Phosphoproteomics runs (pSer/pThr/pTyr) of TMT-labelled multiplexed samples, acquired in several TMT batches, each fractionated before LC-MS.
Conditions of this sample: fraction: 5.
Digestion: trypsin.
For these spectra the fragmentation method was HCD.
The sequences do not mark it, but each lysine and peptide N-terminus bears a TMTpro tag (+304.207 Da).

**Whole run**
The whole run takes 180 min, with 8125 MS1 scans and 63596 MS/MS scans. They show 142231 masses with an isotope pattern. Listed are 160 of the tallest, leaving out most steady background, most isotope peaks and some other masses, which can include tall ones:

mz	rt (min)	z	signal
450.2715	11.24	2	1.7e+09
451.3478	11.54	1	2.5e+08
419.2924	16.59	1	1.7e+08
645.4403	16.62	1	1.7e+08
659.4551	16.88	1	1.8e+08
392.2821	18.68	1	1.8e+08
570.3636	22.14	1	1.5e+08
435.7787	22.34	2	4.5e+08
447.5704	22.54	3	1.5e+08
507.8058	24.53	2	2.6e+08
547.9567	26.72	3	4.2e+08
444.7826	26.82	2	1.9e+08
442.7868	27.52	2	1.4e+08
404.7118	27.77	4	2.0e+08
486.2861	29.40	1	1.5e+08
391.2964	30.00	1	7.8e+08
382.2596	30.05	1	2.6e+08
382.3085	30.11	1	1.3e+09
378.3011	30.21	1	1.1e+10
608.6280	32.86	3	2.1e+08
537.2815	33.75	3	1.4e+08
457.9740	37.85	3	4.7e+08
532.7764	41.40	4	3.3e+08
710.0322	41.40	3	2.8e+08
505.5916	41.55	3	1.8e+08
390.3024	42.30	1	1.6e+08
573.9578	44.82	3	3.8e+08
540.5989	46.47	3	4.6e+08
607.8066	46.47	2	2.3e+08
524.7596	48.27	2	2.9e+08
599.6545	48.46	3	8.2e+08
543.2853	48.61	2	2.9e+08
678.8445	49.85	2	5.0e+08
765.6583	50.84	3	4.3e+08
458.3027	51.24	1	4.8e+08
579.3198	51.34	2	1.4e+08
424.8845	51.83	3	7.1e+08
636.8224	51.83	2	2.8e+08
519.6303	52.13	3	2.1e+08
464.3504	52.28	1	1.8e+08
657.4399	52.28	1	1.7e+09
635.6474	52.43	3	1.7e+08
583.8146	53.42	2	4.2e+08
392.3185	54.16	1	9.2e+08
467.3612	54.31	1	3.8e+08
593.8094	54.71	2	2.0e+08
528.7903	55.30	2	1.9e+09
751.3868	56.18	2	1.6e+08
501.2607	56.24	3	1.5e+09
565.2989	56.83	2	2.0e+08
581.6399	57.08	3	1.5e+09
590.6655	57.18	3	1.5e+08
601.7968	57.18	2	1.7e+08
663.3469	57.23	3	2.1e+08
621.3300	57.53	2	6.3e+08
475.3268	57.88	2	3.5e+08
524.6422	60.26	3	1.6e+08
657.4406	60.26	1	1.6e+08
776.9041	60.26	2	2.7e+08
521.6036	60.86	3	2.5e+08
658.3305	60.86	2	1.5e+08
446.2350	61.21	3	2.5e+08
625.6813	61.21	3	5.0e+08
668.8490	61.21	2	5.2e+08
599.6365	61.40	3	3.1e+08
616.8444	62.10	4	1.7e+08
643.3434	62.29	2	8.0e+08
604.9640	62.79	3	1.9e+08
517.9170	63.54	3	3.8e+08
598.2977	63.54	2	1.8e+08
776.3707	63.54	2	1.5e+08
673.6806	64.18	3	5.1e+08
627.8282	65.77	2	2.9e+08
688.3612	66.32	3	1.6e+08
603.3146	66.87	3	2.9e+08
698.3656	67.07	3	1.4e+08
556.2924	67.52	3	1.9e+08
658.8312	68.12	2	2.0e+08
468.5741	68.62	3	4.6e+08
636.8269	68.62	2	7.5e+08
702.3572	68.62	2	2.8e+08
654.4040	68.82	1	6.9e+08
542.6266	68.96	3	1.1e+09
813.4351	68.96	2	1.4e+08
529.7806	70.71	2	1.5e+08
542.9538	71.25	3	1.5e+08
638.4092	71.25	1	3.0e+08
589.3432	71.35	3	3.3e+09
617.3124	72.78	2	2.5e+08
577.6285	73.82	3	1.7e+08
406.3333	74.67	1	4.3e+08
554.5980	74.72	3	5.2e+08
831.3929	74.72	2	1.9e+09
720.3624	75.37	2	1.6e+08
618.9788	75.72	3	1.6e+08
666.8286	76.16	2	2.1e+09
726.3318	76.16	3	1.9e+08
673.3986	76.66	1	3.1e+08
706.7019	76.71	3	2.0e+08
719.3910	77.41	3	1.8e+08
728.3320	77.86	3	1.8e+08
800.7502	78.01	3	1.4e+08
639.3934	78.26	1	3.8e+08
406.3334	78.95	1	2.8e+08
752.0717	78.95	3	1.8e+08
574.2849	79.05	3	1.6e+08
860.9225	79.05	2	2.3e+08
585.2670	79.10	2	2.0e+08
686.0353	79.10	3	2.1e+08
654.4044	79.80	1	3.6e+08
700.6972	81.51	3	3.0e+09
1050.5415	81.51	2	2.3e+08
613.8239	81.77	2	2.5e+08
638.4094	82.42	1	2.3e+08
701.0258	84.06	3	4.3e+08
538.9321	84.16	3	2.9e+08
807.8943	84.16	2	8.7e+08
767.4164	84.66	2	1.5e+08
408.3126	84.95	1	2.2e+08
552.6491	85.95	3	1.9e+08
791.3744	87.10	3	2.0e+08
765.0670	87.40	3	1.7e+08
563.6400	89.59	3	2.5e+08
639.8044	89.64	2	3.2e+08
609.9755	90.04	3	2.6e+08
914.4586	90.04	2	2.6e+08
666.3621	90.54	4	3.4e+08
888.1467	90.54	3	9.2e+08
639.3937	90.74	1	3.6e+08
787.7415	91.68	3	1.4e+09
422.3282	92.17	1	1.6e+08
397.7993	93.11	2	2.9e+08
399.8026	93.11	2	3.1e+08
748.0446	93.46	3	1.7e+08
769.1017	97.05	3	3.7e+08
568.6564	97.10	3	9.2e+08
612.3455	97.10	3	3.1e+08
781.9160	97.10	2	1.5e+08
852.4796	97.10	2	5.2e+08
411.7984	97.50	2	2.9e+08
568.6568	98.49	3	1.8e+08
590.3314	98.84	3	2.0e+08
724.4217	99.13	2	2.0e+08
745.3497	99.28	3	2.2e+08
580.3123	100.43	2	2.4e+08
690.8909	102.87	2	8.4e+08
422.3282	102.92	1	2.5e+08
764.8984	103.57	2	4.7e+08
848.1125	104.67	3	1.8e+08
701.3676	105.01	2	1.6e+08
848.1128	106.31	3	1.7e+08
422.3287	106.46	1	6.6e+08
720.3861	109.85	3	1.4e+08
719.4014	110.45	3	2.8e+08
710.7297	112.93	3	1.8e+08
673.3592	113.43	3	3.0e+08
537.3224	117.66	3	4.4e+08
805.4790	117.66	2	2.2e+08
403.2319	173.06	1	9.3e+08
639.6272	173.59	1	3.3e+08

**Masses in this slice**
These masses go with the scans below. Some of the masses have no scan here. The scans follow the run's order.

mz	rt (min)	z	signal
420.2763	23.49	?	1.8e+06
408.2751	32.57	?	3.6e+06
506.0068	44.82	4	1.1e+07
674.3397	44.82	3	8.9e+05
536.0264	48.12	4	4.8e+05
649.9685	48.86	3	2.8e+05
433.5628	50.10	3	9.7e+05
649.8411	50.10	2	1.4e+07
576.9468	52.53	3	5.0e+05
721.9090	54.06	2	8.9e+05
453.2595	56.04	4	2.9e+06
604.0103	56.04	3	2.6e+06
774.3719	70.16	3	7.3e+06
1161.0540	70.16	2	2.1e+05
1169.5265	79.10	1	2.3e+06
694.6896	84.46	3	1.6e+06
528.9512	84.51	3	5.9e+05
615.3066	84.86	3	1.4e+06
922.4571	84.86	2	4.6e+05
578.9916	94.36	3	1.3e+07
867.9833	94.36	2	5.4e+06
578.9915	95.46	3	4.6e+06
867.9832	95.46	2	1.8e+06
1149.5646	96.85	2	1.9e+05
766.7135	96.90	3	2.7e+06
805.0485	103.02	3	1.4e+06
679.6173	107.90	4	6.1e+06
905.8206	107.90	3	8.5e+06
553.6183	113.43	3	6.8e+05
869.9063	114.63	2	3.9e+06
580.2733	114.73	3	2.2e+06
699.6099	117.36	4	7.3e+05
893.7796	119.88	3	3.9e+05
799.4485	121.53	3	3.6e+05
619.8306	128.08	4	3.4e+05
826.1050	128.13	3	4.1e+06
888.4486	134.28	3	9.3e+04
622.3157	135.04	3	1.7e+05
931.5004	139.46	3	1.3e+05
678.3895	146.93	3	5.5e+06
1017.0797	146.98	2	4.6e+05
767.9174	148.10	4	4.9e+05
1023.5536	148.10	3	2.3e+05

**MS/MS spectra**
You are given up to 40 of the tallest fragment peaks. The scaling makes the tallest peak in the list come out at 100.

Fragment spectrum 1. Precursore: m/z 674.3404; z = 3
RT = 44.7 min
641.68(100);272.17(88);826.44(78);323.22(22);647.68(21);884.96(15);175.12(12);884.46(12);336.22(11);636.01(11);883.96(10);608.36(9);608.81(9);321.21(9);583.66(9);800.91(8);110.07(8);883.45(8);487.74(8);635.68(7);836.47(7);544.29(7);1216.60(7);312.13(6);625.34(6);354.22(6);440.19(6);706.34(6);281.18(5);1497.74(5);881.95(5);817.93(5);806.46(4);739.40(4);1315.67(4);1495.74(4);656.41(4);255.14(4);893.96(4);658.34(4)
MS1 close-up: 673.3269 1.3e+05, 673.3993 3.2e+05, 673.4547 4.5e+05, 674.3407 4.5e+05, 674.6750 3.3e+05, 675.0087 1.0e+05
Hits: {"SSHQTELEVPRT[Phospho]PR": 0.80}
Fragment matches:
  175.12 y1
  272.17 y2
  706.34 y5
  487.74 b6^2
  544.29 b7^2
  1216.60 b8
  608.81 b8^2
  1315.67 b9
  658.34 b9^2
  255.14 y2-NH3
  608.36 y5-H3PO4
  354.22 y6-H3PO4^2
  836.47 y7-H3PO4
  826.44 b12-H3PO4^2
  641.68 precursor-H3PO4^3
  110.07 H immonium

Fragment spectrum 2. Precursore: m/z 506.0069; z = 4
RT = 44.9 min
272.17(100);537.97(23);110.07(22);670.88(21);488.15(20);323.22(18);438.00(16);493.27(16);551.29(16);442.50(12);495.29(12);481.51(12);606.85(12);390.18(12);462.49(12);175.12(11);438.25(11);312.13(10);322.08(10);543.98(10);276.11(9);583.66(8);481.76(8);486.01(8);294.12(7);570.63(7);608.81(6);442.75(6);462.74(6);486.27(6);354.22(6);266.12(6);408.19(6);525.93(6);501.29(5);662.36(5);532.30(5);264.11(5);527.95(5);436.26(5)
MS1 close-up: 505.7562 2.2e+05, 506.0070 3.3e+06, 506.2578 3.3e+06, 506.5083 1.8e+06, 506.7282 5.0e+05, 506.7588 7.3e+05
Hits: {"SSHQTELEVPRT[Phospho]PR": 0.30}
Fragment matches:
  175.12 y1
  272.17 y2
  608.81 b8^2
  354.22 y6-H3PO4^2
  481.51 precursor-H3PO4^4
  110.07 H immonium
  481.76 precursor-H3PO4^4 M+1

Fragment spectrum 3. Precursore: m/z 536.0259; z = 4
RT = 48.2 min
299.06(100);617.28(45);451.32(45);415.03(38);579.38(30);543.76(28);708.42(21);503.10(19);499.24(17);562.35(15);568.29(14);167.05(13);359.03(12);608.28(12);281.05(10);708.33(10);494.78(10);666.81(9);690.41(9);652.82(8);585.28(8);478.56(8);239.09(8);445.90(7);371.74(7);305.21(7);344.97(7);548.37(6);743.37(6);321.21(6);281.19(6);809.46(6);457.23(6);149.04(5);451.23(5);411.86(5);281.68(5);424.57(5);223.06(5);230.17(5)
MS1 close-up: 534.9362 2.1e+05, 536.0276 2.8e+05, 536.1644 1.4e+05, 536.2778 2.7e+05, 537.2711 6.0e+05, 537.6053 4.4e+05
Hits: {"RNSTAT[Phospho]AM[Oxidation]VTEQK": 0.45, "RNST[Phospho]ATAM[Oxidation]VTEQK": 0.25, "RNS[Phospho]TATAM[Oxidation]VTEQK": 0.20}
Too few site-determining ions to place the modification firmly.
Fragment matches, assuming the first:
  451.32 y1
  579.38 y2
  708.42 y3
  809.46 y4
  543.76 b7^2
  617.28 b8^2
  666.81 b9^2
  562.35 y2-NH3
  281.68 y2-NH3^2
  690.41 y3-H2O
  499.24 b6-H2O^2
  494.78 b7-H3PO4^2
  568.29 b8-H3PO4^2
  608.28 b8-H2O^2
  708.33 b10-H2O^2
  305.21 intact tag

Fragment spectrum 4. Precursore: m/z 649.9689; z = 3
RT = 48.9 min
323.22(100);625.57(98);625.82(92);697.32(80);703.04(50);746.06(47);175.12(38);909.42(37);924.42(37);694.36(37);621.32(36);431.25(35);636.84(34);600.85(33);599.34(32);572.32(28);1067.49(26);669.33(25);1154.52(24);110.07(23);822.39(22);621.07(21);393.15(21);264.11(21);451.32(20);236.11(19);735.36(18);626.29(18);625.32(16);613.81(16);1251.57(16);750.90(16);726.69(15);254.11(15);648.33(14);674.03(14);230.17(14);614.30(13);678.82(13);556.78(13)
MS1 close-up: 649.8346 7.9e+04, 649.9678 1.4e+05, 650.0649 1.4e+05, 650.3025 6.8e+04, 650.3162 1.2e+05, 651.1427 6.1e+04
Hits: {"GS[Phospho]PAPSSASSSASDLSR": 0.95}
Fragment matches:
  175.12 y1
  648.33 y6
  735.36 y7
  822.39 y8
  909.42 y9
  1067.49 y11
  1154.52 y12
  1251.57 y13
  697.32 b4
  431.25 b2-H3PO4
  599.34 b4-H3PO4
  669.33 a4

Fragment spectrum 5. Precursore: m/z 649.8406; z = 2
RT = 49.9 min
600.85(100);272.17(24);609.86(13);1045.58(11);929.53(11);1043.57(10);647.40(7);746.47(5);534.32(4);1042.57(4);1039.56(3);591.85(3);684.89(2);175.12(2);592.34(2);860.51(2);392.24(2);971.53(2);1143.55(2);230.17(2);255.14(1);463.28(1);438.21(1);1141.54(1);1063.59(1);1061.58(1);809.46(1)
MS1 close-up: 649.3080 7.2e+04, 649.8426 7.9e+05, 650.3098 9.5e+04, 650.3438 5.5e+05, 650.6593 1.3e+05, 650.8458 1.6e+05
Hits: {"SAAIVNS[Phospho]PR": 0.99}
Fragment matches:
  175.12 y1
  272.17 y2
  392.24 b1
  463.28 b2
  534.32 b3
  647.40 b4
  746.47 b5
  860.51 b6
  255.14 y2-NH3
  809.46 y8-H3PO4
  929.53 b7-H3PO4
  600.85 precursor-H3PO4^2

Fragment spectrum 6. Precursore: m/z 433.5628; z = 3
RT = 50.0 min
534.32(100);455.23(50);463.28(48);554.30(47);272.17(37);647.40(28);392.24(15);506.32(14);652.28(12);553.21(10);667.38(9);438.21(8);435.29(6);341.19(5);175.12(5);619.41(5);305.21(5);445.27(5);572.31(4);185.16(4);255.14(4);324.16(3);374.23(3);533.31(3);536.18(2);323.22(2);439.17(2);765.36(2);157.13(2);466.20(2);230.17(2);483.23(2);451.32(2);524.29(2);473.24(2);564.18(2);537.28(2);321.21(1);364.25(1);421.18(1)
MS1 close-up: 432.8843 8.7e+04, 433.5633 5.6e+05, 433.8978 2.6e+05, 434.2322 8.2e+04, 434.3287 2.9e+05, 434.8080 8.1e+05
The same neutral mass as scan 5, in a different charge state and at about the same time. Recurring here: that scan's b1, b2, b3, b4, y1 and y2.
Hits: {"SAAIVNS[Phospho]PR": 0.99}
Fragment matches:
  175.12 y1
  272.17 y2
  439.17 y3
  553.21 y4
  652.28 y5
  765.36 y6
  392.24 b1
  463.28 b2
  534.32 b3
  647.40 b4
  255.14 y2-NH3
  341.19 y3-H3PO4
  455.23 y4-H3PO4
  536.18 y4-NH3
  554.30 y5-H3PO4
  667.38 y6-H3PO4
  445.27 b2-H2O
  364.25 a1
  435.29 a2
  506.32 a3
  619.41 a4
  305.21 intact tag

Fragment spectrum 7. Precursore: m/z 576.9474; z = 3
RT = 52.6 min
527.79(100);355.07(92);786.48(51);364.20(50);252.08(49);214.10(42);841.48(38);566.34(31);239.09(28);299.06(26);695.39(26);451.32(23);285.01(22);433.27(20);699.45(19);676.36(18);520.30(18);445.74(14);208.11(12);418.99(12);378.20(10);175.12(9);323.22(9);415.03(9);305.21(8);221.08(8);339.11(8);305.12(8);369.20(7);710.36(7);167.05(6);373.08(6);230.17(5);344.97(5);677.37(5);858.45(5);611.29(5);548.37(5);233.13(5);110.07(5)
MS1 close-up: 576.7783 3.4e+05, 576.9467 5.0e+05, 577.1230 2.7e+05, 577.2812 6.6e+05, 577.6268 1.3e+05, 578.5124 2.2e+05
Hits: {"QSSS[Phospho]PYEDK": 0.60, "QSS[Phospho]SPYEDK": 0.40}
Too few site-determining ions to place the modification firmly.
Fragment matches, assuming the first:
  451.32 y1
  566.34 y2
  695.39 y3
  858.45 y4
  433.27 b1
  520.30 b2
  677.37 y3-H2O
  676.36 b4-H3PO4
  305.21 intact tag

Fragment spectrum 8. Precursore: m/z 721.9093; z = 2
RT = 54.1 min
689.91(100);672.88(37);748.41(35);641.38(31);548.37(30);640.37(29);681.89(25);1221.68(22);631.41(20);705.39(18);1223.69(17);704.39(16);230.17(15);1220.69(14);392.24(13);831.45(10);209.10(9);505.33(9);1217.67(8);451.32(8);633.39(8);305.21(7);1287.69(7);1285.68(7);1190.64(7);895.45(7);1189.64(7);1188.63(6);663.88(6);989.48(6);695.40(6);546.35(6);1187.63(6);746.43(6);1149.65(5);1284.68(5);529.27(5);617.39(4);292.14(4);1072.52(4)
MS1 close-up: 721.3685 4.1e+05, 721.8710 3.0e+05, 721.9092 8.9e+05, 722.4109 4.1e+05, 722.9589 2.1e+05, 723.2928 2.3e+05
Hits: {"SLQDPM[Oxidation]K": 0.65, "SLQDM[Oxidation]PK": 0.20}
Two adjacent residues could be the other way round.
Fragment matches, assuming the first:
  451.32 y1
  695.40 y3
  392.24 b1
  505.33 b2
  633.39 b3
  748.41 b4
  631.41 y3-CH4SO
  746.43 y4-CH4SO
  689.91 precursor-CH4SO^2
  305.21 intact tag

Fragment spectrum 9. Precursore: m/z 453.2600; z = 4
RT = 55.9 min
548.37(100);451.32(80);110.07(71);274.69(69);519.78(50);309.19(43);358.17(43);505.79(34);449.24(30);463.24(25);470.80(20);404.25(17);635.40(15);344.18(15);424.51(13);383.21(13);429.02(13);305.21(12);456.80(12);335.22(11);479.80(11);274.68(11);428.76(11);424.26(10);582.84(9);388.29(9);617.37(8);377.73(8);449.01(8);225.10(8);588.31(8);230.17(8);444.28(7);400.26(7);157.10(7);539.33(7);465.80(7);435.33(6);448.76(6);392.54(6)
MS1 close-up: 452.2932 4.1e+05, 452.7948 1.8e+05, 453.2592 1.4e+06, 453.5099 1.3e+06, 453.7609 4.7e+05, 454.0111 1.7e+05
Hits: {"SRS[Phospho]PIIHSPK": 0.95}
Fragment matches:
  451.32 y1
  548.37 y2
  274.69 y2^2
  635.40 y3
  274.68 b2^2
  358.17 b3^2
  463.24 b5^2
  519.78 b6^2
  588.31 b7^2
  392.54 b7^3
  377.73 y4-H2O^2
  617.37 b3-H3PO4
  309.19 b3-H3PO4^2
  470.80 b6-H3PO4^2
  582.84 b8-H3PO4^2
  428.76 precursor-H3PO4^4
  448.76 precursor-H2O^4
  449.01 precursor-NH3^4
  225.10 internal-HS
  110.07 H immonium
  305.21 intact tag
  429.02 precursor-H3PO4^4 M+1

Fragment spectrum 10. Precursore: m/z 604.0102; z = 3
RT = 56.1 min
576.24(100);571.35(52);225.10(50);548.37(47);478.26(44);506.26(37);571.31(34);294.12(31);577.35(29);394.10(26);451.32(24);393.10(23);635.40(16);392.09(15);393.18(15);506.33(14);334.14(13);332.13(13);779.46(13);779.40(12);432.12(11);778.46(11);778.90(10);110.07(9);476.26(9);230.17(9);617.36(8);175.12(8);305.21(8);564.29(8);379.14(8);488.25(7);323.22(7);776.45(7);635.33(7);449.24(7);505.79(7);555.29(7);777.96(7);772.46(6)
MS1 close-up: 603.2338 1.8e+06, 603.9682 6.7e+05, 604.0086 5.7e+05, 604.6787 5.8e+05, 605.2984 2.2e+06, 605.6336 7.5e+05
The same neutral mass as scan 9, at another charge and at about the same time. Shared peaks include scan 9's y1, y2 and y3.
Hits: {"SRS[Phospho]PIIHSPK": 0.65, "S[Phospho]RSPIIHSPK": 0.25}
Too few site-determining ions to place the modification firmly.
Fragment matches, assuming the first:
  451.32 y1
  548.37 y2
  635.40 y3
  772.46 y4
  617.36 b3-H3PO4
  571.35 precursor-H3PO4^3
  110.07 H immonium
  305.21 intact tag

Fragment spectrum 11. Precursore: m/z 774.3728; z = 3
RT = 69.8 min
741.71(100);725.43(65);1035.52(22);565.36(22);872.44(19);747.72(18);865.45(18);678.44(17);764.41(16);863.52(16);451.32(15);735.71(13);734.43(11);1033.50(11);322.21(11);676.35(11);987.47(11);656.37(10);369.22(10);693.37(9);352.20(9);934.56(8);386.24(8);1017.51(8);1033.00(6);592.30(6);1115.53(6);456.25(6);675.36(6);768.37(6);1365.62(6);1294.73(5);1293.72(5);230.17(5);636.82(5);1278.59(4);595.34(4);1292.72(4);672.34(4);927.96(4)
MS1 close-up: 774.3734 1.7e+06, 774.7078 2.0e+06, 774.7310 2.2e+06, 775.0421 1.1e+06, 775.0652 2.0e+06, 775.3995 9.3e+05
Hits: {"RLS[Phospho]QSSYQDSESLSPPR": 0.95}
Fragment matches:
  369.22 y3
  456.25 y4
  656.37 y6
  872.44 y8
  987.47 y9
  1115.53 y10
  1278.59 y11
  1365.62 y12
  352.20 y3-NH3
  322.21 b3-H3PO4^2
  386.24 b4-H3PO4^2
  676.35 b9-H3PO4^2
  927.96 b14-H3PO4^2
  741.71 precursor-H3PO4^3
  768.37 precursor-H2O^3

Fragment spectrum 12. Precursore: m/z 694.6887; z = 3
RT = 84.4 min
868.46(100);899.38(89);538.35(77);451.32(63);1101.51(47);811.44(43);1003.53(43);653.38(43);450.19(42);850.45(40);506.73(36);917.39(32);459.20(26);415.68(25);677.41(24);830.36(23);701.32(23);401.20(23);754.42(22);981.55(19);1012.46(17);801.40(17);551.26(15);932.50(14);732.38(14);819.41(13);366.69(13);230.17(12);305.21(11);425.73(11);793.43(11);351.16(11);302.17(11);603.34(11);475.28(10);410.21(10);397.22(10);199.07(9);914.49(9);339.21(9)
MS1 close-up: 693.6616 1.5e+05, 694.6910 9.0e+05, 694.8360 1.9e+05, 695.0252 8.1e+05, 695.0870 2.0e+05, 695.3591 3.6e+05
Hits: {"S[Phospho]TQESLAIGGTDSK": 0.85, "ST[Phospho]QESLAIGGTDSK": 0.10}
Too few site-determining ions to place the modification firmly.
Fragment matches, assuming the first:
  451.32 y1
  538.35 y2
  653.38 y3
  754.42 y4
  811.44 y5
  868.46 y6
  981.55 y7
  701.32 b3
  830.36 b4
  917.39 b5
  1101.51 b7
  793.43 y5-H2O
  397.22 y5-H2O^2
  850.45 y6-H2O
  425.73 y6-H2O^2
  475.28 b2-H3PO4
  603.34 b3-H3PO4
  732.38 b4-H3PO4
  819.41 b5-H3PO4
  899.38 b5-H2O
  932.50 b6-H3PO4
  1012.46 b6-H2O
  1003.53 b7-H3PO4
  305.21 intact tag

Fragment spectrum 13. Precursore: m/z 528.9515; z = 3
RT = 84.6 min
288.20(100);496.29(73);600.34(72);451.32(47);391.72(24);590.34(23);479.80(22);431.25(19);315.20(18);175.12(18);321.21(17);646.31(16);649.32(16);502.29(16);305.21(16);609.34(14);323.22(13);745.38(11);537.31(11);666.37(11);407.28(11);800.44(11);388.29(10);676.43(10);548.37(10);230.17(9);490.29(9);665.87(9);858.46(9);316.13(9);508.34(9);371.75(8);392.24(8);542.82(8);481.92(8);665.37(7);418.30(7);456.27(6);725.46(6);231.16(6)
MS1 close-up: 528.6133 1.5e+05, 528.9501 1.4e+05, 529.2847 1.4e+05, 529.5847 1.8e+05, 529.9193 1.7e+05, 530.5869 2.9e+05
Hits: {"RVS[Phospho]LVGADDLR": 0.98}
Fragment matches:
  175.12 y1
  288.20 y2
  646.31 y6
  745.38 y7
  858.46 y8
  231.16 b1^2
  649.32 b9^2
  315.20 b3-H3PO4^2
  371.75 b4-H3PO4^2
  542.82 b8-H3PO4^2
  600.34 b9-H3PO4^2
  496.29 precursor-H3PO4^3
  305.21 intact tag

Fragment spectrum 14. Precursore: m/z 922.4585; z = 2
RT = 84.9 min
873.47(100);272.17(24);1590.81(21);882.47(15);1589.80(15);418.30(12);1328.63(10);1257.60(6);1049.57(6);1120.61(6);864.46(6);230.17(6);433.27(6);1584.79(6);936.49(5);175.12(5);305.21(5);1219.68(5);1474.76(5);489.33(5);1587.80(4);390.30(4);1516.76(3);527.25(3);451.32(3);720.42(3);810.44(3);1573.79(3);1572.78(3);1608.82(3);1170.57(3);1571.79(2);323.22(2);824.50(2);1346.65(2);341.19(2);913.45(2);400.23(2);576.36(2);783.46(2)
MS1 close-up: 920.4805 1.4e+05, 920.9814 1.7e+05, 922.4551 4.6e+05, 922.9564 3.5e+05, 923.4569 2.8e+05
Hits: {"LASGSSELAVGES[Phospho]PR": 0.99}
Fragment matches:
  175.12 y1
  272.17 y2
  418.30 b1
  489.33 b2
  576.36 b3
  720.42 b5
  936.49 b7
  1049.57 b8
  1120.61 b9
  1219.68 b10
  341.19 y3-H3PO4
  527.25 y5-H3PO4
  810.44 y8-H3PO4
  1170.57 y12-H3PO4
  1257.60 y13-H3PO4
  1328.63 y14-H3PO4
  1474.76 b13-H3PO4
  390.30 a1
  873.47 precursor-H3PO4^2
  913.45 precursor-H2O^2
  305.21 intact tag

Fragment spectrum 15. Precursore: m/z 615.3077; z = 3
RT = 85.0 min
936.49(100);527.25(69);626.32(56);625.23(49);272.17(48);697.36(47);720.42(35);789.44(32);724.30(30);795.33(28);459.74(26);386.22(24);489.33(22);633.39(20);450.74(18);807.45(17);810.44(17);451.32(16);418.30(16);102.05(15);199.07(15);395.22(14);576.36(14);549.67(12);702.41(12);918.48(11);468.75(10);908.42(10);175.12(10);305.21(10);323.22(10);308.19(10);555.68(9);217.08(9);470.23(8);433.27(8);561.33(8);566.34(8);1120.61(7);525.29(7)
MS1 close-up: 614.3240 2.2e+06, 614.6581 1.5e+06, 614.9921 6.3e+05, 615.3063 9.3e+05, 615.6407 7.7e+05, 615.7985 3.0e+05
Same neutral mass as scan 14, in a different charge state and at about the same time. Shared peaks include that scan's b1, b2, b3, b5, b7, b9, y1 and y2.
Hits: {"LASGSSELAVGES[Phospho]PR": 0.98}
Fragment matches:
  175.12 y1
  272.17 y2
  625.23 y5
  724.30 y6
  795.33 y7
  908.42 y8
  418.30 b1
  489.33 b2
  576.36 b3
  633.39 b4
  720.42 b5
  807.45 b6
  936.49 b7
  1120.61 b9
  470.23 y4-H3PO4
  527.25 y5-H3PO4
  626.32 y6-H3PO4
  697.36 y7-H3PO4
  810.44 y8-H3PO4
  702.41 b5-H2O
  789.44 b6-H2O
  918.48 b7-H2O
  199.07 internal-SE-H2O
  217.08 internal-SE
  102.05 E immonium
  305.21 intact tag

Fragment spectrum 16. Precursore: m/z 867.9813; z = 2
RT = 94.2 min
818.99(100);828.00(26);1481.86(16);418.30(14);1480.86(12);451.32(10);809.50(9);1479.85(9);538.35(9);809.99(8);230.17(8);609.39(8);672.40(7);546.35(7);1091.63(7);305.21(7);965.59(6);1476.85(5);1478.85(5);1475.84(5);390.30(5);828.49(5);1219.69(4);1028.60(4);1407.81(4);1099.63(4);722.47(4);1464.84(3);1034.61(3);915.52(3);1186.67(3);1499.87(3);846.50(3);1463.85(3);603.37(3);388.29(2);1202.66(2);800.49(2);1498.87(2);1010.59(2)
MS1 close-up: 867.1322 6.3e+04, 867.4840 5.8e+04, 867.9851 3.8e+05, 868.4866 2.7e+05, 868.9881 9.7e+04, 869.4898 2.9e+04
Hits: {"LQGS[Phospho]GVSLASK": 0.99}
Fragment matches:
  451.32 y1
  538.35 y2
  609.39 y3
  722.47 y4
  809.50 y5
  965.59 y7
  418.30 b1
  546.35 b2
  603.37 b3
  1034.61 y8-H3PO4
  1091.63 y9-H3PO4
  1219.69 y10-H3PO4
  672.40 b4-H3PO4
  828.49 b6-H3PO4
  915.52 b7-H3PO4
  1028.60 b8-H3PO4
  1099.63 b9-H3PO4
  1186.67 b10-H3PO4
  390.30 a1
  818.99 precursor-H3PO4^2
  305.21 intact tag

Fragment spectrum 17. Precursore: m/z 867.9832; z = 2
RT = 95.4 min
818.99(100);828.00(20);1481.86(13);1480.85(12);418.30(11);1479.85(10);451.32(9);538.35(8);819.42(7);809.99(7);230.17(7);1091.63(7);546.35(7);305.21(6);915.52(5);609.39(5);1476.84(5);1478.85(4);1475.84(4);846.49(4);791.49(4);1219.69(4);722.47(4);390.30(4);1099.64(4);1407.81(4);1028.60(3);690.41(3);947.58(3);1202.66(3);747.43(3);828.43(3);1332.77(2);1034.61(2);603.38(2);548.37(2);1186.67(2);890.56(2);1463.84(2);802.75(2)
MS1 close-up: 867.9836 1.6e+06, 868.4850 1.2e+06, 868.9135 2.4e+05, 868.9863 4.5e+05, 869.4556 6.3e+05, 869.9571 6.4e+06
Same precursor as scan 16. A modification may sit on another residue here, which would move the fragments between the two sites. Recurring here: that scan's b1, b2, b3, y1, y2, y3 and y4.
Hits: {"LQGSGVS[Phospho]LASK": 0.99}
Fragment matches:
  451.32 y1
  538.35 y2
  609.39 y3
  722.47 y4
  418.30 b1
  546.35 b2
  603.38 b3
  690.41 b4
  747.43 b5
  846.49 b6
  791.49 y5-H3PO4
  890.56 y6-H3PO4
  947.58 y7-H3PO4
  1034.61 y8-H3PO4
  1091.63 y9-H3PO4
  1219.69 y10-H3PO4
  915.52 b7-H3PO4
  1028.60 b8-H3PO4
  1099.64 b9-H3PO4
  1186.67 b10-H3PO4
  390.30 a1
  818.99 precursor-H3PO4^2
  305.21 intact tag

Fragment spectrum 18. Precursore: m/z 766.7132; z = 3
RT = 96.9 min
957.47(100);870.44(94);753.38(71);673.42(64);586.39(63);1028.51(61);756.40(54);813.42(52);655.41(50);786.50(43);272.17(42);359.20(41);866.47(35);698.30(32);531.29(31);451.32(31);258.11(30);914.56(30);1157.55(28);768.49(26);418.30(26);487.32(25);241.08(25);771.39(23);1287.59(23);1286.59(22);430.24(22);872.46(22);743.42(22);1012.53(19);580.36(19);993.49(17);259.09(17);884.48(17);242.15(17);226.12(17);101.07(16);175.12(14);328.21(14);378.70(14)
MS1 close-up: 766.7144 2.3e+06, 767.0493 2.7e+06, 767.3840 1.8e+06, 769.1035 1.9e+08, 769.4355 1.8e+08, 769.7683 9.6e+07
Hits: {"IS[Phospho]VSLQEEASGGPQTASPR": 0.99}
Fragment matches:
  175.12 y1
  272.17 y2
  359.20 y3
  430.24 y4
  531.29 y5
  756.40 y7
  378.70 y7^2
  813.42 y8
  870.44 y9
  957.47 y10
  1028.51 y11
  1157.55 y12
  1286.59 y13
  418.30 b1
  771.39 b4
  884.48 b5
  1012.53 b6
  487.32 b2-H3PO4
  586.39 b3-H3PO4
  673.42 b4-H3PO4
  753.38 b4-H2O
  786.50 b5-H3PO4
  866.47 b5-H2O
  914.56 b6-H3PO4
  226.12 internal-PQ
  241.08 internal-EE-H2O
  242.15 internal-LQ
  258.11 internal-QE
  259.09 internal-EE
  101.07 Q immonium
  1287.59 y13 M+1

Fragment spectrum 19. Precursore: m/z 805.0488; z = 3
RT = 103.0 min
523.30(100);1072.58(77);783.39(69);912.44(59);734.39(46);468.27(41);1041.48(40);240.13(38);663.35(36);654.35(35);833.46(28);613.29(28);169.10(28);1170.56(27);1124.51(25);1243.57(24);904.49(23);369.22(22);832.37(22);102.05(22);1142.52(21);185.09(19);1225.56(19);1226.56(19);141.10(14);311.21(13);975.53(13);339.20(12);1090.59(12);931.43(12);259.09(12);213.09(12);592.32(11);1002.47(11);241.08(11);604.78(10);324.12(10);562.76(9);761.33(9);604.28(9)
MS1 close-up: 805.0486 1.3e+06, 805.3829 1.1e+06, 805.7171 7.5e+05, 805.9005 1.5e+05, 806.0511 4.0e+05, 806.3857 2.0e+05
Hits: {"YWEEETTPAAVAAS[Phospho]PGPPR": 0.99}
Fragment matches:
  369.22 y3
  523.30 y5
  761.33 y7
  832.37 y8
  931.43 y9
  1002.47 y10
  1170.56 y12
  468.27 b1
  654.35 b2
  783.39 b3
  912.44 b4
  1041.48 b5
  1142.52 b6
  1243.57 b7
  592.32 y6-H3PO4
  663.35 y7-H3PO4
  734.39 y8-H3PO4
  833.46 y9-H3PO4
  904.49 y10-H3PO4
  975.53 y11-H3PO4
  1072.58 y12-H3PO4
  1124.51 b6-H2O
  1225.56 b7-H2O
  141.10 internal-PA-CO
  169.10 internal-PA
  240.13 internal-PAA
  241.08 internal-EE-H2O
  259.09 internal-EE
  339.20 internal-PAAV
  102.05 E immonium
  1226.56 b7-H2O M+1

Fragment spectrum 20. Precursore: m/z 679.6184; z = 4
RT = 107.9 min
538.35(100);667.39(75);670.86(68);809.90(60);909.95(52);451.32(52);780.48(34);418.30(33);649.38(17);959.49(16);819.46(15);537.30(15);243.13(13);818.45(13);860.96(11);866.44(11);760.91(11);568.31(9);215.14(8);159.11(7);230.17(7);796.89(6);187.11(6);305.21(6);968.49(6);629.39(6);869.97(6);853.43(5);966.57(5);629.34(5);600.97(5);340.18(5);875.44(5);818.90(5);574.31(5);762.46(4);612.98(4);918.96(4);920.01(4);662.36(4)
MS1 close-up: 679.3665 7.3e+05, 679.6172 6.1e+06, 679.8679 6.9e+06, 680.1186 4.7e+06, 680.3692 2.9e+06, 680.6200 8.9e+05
Hits: {"LPNNSSRPST[Phospho]PTISVLESK": 0.90, "LPNNSSRPS[Phospho]TPTISVLESK": 0.05}
Too few site-determining ions to place the modification firmly.
Fragment matches, assuming the first:
  451.32 y1
  538.35 y2
  667.39 y3
  780.48 y4
  966.57 y6
  418.30 b1
  629.39 b3
  537.30 b7^2
  629.34 b9^2
  818.90 b12^2
  875.44 b13^2
  918.96 b14^2
  968.49 b15^2
  649.38 y3-H2O
  762.46 y4-H2O
  670.86 b10-H3PO4^2
  809.90 b12-H2O^2
  866.44 b13-H2O^2
  869.97 b14-H3PO4^2
  909.95 b14-H2O^2
  959.49 b15-H2O^2
  159.11 internal-SV-CO
  187.11 internal-SV
  215.14 internal-TI
  243.13 internal-LE
  305.21 intact tag

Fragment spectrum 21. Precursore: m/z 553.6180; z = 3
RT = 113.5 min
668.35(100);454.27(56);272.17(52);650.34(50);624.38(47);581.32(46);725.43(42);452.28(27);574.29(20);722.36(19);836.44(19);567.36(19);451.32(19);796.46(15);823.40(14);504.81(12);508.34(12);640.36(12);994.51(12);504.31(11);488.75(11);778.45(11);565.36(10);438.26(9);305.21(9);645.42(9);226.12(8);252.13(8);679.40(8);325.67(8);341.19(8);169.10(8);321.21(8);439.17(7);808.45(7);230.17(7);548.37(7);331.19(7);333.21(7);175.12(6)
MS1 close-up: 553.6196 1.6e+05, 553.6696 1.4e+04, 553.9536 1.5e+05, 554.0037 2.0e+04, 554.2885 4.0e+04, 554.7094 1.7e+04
Hits: {"FESPATGILS[Phospho]PR": 0.99}
Fragment matches:
  175.12 y1
  272.17 y2
  439.17 y3
  722.36 y6
  823.40 y7
  452.28 b1
  581.32 b2
  668.35 b3
  836.44 b5
  994.51 b7
  341.19 y3-H3PO4
  454.27 y4-H3PO4
  567.36 y5-H3PO4
  624.38 y6-H3PO4
  725.43 y7-H3PO4
  796.46 y8-H3PO4
  650.34 b3-H2O
  640.36 a3
  808.45 a5
  169.10 internal-PA
  305.21 intact tag

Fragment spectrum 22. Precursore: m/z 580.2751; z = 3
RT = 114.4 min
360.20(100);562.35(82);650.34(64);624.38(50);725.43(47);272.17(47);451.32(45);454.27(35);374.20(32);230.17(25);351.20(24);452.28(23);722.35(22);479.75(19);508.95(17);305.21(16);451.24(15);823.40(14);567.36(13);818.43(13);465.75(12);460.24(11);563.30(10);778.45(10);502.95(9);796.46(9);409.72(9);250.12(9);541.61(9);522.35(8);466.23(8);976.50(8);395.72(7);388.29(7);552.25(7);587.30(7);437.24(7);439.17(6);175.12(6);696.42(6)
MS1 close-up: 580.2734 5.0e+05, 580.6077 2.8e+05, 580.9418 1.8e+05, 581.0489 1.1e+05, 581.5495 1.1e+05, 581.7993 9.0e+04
Compared with scan 21, the neutral mass is about 79.97 Da heavier. Recurring here: that scan's b1, y1, y2, y3, y6 and y7.
Hits: {"FES[Phospho]PATGILS[Phospho]PR": 0.95}
Fragment matches:
  175.12 y1
  272.17 y2
  439.17 y3
  552.25 y4
  722.35 y6
  823.40 y7
  452.28 b1
  454.27 y4-H3PO4
  567.36 y5-H3PO4
  624.38 y6-H3PO4
  725.43 y7-H3PO4
  796.46 y8-H3PO4
  650.34 b3-H3PO4
  818.43 b5-H3PO4
  976.50 b7-H3PO4
  305.21 intact tag

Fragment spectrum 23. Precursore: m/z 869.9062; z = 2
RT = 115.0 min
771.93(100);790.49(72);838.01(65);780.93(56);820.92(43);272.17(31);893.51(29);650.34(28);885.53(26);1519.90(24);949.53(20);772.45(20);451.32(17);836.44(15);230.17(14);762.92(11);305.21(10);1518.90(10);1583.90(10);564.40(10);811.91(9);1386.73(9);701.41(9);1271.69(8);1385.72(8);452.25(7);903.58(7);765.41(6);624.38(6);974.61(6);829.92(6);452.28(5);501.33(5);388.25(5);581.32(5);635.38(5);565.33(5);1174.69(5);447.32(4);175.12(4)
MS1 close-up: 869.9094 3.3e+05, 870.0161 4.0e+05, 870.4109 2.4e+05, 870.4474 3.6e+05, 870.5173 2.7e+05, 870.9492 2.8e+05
Same neutral mass as scan 22, at another charge. Shared peaks include that scan's b1, y1 and y2.
Hits: {"FES[Phospho]PATGILS[Phospho]PR": 0.95}
Fragment matches:
  175.12 y1
  272.17 y2
  452.28 b1
  581.32 b2
  624.38 y6-H3PO4
  893.51 y9-H3PO4
  650.34 b3-H3PO4
  820.92 precursor-H3PO4^2
  305.21 intact tag

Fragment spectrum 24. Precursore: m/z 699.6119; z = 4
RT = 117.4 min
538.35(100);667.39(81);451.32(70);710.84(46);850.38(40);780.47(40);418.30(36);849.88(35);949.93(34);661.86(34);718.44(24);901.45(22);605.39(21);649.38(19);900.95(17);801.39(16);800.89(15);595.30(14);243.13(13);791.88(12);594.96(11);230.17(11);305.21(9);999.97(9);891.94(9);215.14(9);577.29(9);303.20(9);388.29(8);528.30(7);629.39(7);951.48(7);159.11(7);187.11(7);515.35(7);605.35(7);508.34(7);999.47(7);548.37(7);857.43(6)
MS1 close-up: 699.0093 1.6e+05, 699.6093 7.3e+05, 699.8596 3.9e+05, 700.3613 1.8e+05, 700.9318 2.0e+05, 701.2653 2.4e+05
Hits: {"LPNNS[Phospho]SRPST[Phospho]PTISVLESK": 0.45, "LPNNSS[Phospho]RPST[Phospho]PTISVLESK": 0.20, "LPNNS[Phospho]SRPS[Phospho]TPTISVLESK": 0.15, "LPNNSS[Phospho]RPS[Phospho]TPTISVLESK": 0.05}
Too few site-determining ions to place the modification firmly.
Fragment matches, assuming the first:
  451.32 y1
  538.35 y2
  667.39 y3
  780.47 y4
  418.30 b1
  515.35 b2
  629.39 b3
  577.29 b7^2
  649.38 y3-H2O
  528.30 b7-H3PO4^2
  710.84 b10-H3PO4^2
  849.88 b12-H2O^2
  949.93 b14-H2O^2
  999.47 b15-H2O^2
  999.97 b15-NH3^2
  159.11 internal-SV-CO
  187.11 internal-SV
  215.14 internal-TI
  243.13 internal-LE
  305.21 intact tag
  850.38 b12-H2O^2 M+1

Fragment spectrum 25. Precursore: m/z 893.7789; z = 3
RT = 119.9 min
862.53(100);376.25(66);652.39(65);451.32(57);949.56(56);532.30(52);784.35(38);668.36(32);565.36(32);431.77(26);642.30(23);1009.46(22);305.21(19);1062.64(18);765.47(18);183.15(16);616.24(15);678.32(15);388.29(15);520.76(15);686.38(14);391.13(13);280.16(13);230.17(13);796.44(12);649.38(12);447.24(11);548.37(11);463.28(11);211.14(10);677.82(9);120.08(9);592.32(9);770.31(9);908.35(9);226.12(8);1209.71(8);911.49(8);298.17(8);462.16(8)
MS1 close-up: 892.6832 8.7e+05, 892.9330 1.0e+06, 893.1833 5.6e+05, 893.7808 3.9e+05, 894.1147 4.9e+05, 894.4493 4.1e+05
Hits: {"ASS[Phospho]PGPQM[Oxidation]QDAFLSPLSNK": 0.98}
Fragment matches:
  451.32 y1
  565.36 y2
  652.39 y3
  765.47 y4
  862.53 y5
  431.77 y5^2
  949.56 y6
  1062.64 y7
  1209.71 y8
  376.25 b1
  463.28 b2
  784.35 b5
  1009.46 b7
  532.30 b3-H3PO4
  686.38 b5-H3PO4
  911.49 b7-H3PO4
  183.15 internal-PL-CO
  211.14 internal-PL
  226.12 internal-PQ
  280.16 internal-LSP-H2O
  298.17 internal-LSP
  391.13 internal-M[Oxidation]QD
  462.16 internal-M[Oxidation]QDA
  616.24 internal-PQM[Oxidation]QD
  120.08 F immonium
  305.21 intact tag

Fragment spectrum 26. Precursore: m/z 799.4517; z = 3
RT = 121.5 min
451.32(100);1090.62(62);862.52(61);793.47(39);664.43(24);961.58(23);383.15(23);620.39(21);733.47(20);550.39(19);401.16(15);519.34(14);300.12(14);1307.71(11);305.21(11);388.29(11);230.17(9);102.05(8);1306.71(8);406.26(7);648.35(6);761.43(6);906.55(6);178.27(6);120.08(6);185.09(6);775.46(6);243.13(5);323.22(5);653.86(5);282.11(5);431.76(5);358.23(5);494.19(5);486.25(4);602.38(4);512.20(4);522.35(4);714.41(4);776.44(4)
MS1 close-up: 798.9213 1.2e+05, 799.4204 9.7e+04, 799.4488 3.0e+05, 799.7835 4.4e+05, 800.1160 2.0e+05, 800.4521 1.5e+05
Hits: {"TITLEVEPSDTIENVK": 0.99}
Fragment matches:
  451.32 y1
  550.39 y2
  664.43 y3
  793.47 y4
  906.55 y5
  1306.71 y9
  653.86 y9^2
  406.26 b1
  519.34 b2
  620.39 b3
  733.47 b4
  862.52 b5
  961.58 b6
  1090.62 b7
  775.46 y4-H2O
  776.44 y4-NH3
  602.38 b3-H2O
  185.09 internal-PS
  243.13 internal-LE
  282.11 internal-PSD-H2O
  300.12 internal-PSD
  401.16 internal-PSDT
  102.05 E immonium
  305.21 intact tag
  1307.71 y9 M+1

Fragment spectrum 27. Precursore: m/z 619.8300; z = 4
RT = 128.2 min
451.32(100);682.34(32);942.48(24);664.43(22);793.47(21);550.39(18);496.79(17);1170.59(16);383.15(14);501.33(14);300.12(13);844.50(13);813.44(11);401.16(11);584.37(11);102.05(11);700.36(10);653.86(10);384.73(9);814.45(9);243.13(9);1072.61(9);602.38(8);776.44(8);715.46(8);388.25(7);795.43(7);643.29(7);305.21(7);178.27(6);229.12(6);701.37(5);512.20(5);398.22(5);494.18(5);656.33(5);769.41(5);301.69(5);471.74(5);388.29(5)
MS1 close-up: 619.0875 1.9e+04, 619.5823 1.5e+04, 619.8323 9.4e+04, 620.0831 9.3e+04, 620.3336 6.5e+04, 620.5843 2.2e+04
Compared with scan 26, the neutral mass is about 79.96 Da heavier. The peaks in common include that scan's y1, y2, y3, y4 and y9^2. Shifted by that mass: scan 26's b3 to 700.36, b4 to 813.44, b5 to 942.48, b7 to 1170.59.
Hits: {"T[Phospho]ITLEVEPSDTIENVK": 0.99}
Fragment matches:
  451.32 y1
  550.39 y2
  664.43 y3
  793.47 y4
  653.86 y9^2
  700.36 b3
  813.44 b4
  942.48 b5
  1170.59 b7
  776.44 y4-NH3
  501.33 b2-H3PO4
  602.38 b3-H3PO4
  682.34 b3-H2O
  715.46 b4-H3PO4
  795.43 b4-H2O
  844.50 b5-H3PO4
  1072.61 b7-H3PO4
  229.12 internal-EV
  243.13 internal-LE
  300.12 internal-PSD
  401.16 internal-PSDT
  643.29 internal-PSDTIE
  102.05 E immonium
  305.21 intact tag

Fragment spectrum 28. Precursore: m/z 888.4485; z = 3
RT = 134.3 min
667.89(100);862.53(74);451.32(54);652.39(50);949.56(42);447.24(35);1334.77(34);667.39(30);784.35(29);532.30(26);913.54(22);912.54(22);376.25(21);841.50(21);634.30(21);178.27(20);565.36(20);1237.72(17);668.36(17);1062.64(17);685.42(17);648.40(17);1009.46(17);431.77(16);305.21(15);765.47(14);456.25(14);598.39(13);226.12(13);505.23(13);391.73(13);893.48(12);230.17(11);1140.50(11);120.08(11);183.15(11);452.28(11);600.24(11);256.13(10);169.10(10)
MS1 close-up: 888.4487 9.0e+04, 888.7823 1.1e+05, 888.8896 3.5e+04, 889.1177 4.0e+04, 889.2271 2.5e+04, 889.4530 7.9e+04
Compared with scan 25, this peptide measures about 15.99 Da lighter. Shared peaks include scan 25's y1, y2, y3, y4, y5, y5^2, y6 and y7.
Hits: {"ASS[Phospho]PGPQMQDAFLSPLSNK": 0.85, "AS[Phospho]SPGPQMQDAFLSPLSNK": 0.10}
Too few site-determining ions to place the modification firmly.
Fragment matches, assuming the first:
  451.32 y1
  565.36 y2
  652.39 y3
  765.47 y4
  862.53 y5
  431.77 y5^2
  949.56 y6
  1062.64 y7
  376.25 b1
  784.35 b5
  1009.46 b7
  1140.50 b8
  532.30 b3-H3PO4
  226.12 internal-PQ
  600.24 internal-PQMQD
  120.08 F immonium
  305.21 intact tag

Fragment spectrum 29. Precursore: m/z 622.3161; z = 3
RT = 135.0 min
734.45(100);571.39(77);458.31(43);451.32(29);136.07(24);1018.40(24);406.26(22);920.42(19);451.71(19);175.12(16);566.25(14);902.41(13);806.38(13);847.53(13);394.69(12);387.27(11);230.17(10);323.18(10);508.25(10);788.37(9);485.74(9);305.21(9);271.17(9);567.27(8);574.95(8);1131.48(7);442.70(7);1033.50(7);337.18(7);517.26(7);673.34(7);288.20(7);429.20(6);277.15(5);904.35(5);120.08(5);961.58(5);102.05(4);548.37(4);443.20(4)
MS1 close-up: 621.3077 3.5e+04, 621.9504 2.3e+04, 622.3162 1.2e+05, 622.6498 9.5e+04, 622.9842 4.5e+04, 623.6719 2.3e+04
Hits: {"TS[Phospho]SEDNLYLAVLR": 0.55, "TSS[Phospho]EDNLYLAVLR": 0.45}
Too few site-determining ions to place the modification firmly.
Fragment matches, assuming the first:
  175.12 y1
  288.20 y2
  387.27 y3
  458.31 y4
  571.39 y5
  734.45 y6
  847.53 y7
  961.58 y8
  406.26 b1
  904.35 b5
  1018.40 b6
  1131.48 b7
  271.17 y2-NH3
  806.38 b5-H3PO4
  920.42 b6-H3PO4
  1033.50 b7-H3PO4
  277.15 internal-LY
  102.05 E immonium
  136.07 Y immonium
  305.21 intact tag

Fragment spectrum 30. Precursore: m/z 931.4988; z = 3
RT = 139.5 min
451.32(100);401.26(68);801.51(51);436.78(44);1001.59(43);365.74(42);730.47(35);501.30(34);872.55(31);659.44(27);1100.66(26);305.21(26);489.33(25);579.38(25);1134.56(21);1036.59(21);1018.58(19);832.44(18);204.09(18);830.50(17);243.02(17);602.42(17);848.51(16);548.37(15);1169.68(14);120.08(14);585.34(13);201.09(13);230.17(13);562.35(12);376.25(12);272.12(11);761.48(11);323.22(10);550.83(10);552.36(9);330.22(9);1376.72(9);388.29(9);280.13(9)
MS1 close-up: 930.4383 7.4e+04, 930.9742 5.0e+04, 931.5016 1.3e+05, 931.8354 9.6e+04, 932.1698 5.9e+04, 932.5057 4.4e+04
Hits: {"AILGAAAEVSLSDGVSTSS[Phospho]LQK": 0.85, "AILGAAAEVSLSDGVSTS[Phospho]SLQK": 0.10}
Too few site-determining ions to place the modification firmly.
Fragment matches, assuming the first:
  451.32 y1
  579.38 y2
  1134.56 y7
  376.25 b1
  489.33 b2
  602.42 b3
  659.44 b4
  730.47 b5
  801.51 b6
  872.55 b7
  1001.59 b8
  1100.66 b9
  562.35 y2-NH3
  761.48 y4-H3PO4
  848.51 y5-H3PO4
  1036.59 y7-H3PO4
  1169.68 b10-H2O
  201.09 internal-AE
  272.12 internal-AAE
  305.21 intact tag

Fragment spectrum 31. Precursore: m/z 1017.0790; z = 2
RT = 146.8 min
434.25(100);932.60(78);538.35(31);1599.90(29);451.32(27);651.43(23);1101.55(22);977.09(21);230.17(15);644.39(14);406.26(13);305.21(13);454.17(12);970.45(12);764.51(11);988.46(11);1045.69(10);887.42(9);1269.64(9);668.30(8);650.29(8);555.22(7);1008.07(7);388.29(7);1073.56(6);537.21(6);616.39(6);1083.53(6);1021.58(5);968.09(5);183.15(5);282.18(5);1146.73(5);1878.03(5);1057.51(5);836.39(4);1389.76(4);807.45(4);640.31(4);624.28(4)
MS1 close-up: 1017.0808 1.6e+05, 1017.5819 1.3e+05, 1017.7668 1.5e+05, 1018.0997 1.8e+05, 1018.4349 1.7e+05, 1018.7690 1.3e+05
Hits: {"EPIY[Phospho]TLPAIISK": 0.99}
Fragment matches:
  451.32 y1
  538.35 y2
  651.43 y3
  764.51 y4
  932.60 y6
  1045.69 y7
  1146.73 y8
  1389.76 y9
  1599.90 y11
  434.25 b1
  644.39 b3
  887.42 b4
  988.46 b5
  1101.55 b6
  1269.64 b8
  970.45 b5-H2O
  1083.53 b6-H2O
  406.26 a1
  616.39 a3
  1073.56 a6
  968.09 precursor-H3PO4^2
  1008.07 precursor-H2O^2
  282.18 internal-LPA
  454.17 internal-PIY[Phospho]
  555.22 internal-PIY[Phospho]T
  668.30 internal-PIY[Phospho]TL
  305.21 intact tag

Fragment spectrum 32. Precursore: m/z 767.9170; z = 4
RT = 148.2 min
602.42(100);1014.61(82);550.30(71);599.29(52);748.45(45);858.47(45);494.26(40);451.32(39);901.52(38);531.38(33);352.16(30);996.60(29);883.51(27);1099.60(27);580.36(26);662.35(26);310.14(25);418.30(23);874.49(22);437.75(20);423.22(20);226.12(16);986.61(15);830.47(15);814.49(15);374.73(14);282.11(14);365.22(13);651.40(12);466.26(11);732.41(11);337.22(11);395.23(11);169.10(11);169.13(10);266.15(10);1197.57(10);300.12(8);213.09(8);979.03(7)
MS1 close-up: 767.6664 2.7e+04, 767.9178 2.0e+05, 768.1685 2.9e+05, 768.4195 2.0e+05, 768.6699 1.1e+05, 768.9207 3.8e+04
Hits: {"LLAPDSLPPDLAPAPVPQGS[Phospho]PAEK": 0.98}
Fragment matches:
  451.32 y1
  580.36 y2
  651.40 y3
  748.45 y4
  374.73 y4^2
  1197.57 y8
  599.29 y8^2
  418.30 b1
  531.38 b2
  602.42 b3
  814.49 b5
  901.52 b6
  1014.61 b7
  874.49 y6-H3PO4
  437.75 y6-H3PO4^2
  1099.60 y8-H3PO4
  550.30 y8-H3PO4^2
  732.41 y12-H3PO4^2
  979.03 y17-H3PO4^2
  883.51 b6-H2O
  996.60 b7-H2O
  986.61 a7
  169.10 internal-AP
  213.09 internal-PD
  226.12 internal-PQ
  266.15 internal-PAP
  282.11 internal-PDS-H2O
  300.12 internal-PDS
  310.14 internal-PPD
  365.22 internal-PAPV
  395.23 internal-SLPP
  423.22 internal-LPPD
  494.26 internal-PPDLA

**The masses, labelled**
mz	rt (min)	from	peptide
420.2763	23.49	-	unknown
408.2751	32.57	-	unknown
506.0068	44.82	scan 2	SSHQTELEVPRT[Phospho]PR (only a guess)
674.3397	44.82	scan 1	SSHQTELEVPRT[Phospho]PR (uncertain)
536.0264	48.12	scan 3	RNSTAT[Phospho]AM[Oxidation]VTEQK (site uncertain)
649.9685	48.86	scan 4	GS[Phospho]PAPSSASSSASDLSR
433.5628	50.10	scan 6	SAAIVNS[Phospho]PR
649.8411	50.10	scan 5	SAAIVNS[Phospho]PR
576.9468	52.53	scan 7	QSSS[Phospho]PYEDK (site uncertain)
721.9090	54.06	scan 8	SLQDPM[Oxidation]K (uncertain)
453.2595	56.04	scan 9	SRS[Phospho]PIIHSPK
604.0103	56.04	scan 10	SRS[Phospho]PIIHSPK (site uncertain)
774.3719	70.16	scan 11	RLS[Phospho]QSSYQDSESLSPPR
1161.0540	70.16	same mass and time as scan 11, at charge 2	RLS[Phospho]QSSYQDSESLSPPR
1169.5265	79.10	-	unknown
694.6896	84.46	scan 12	S[Phospho]TQESLAIGGTDSK (site uncertain)
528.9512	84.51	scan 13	RVS[Phospho]LVGADDLR
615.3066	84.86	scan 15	LASGSSELAVGES[Phospho]PR
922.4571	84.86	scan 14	LASGSSELAVGES[Phospho]PR
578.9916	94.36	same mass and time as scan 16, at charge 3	LQGS[Phospho]GVSLASK
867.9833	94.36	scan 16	LQGS[Phospho]GVSLASK
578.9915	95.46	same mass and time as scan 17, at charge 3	LQGSGVS[Phospho]LASK
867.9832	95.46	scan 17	LQGSGVS[Phospho]LASK
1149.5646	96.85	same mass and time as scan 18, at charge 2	IS[Phospho]VSLQEEASGGPQTASPR
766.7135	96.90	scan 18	IS[Phospho]VSLQEEASGGPQTASPR
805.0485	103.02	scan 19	YWEEETTPAAVAAS[Phospho]PGPPR
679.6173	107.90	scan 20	LPNNSSRPST[Phospho]PTISVLESK (site uncertain)
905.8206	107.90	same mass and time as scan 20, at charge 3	LPNNSSRPST[Phospho]PTISVLESK (site uncertain)
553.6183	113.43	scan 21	FESPATGILS[Phospho]PR
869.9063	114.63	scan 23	FES[Phospho]PATGILS[Phospho]PR
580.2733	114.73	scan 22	FES[Phospho]PATGILS[Phospho]PR
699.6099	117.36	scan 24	LPNNS[Phospho]SRPST[Phospho]PTISVLESK (site uncertain)
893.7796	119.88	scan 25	ASS[Phospho]PGPQM[Oxidation]QDAFLSPLSNK
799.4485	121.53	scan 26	TITLEVEPSDTIENVK
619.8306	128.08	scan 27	T[Phospho]ITLEVEPSDTIENVK
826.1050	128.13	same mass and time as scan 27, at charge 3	T[Phospho]ITLEVEPSDTIENVK
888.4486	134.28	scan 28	ASS[Phospho]PGPQMQDAFLSPLSNK (site uncertain)
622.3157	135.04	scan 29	TS[Phospho]SEDNLYLAVLR (site uncertain)
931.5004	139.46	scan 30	AILGAAAEVSLSDGVSTSS[Phospho]LQK (site uncertain)
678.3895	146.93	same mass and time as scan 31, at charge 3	EPIY[Phospho]TLPAIISK
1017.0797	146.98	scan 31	EPIY[Phospho]TLPAIISK
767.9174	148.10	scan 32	LLAPDSLPPDLAPAPVPQGS[Phospho]PAEK
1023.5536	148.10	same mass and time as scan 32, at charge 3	LLAPDSLPPDLAPAPVPQGS[Phospho]PAEK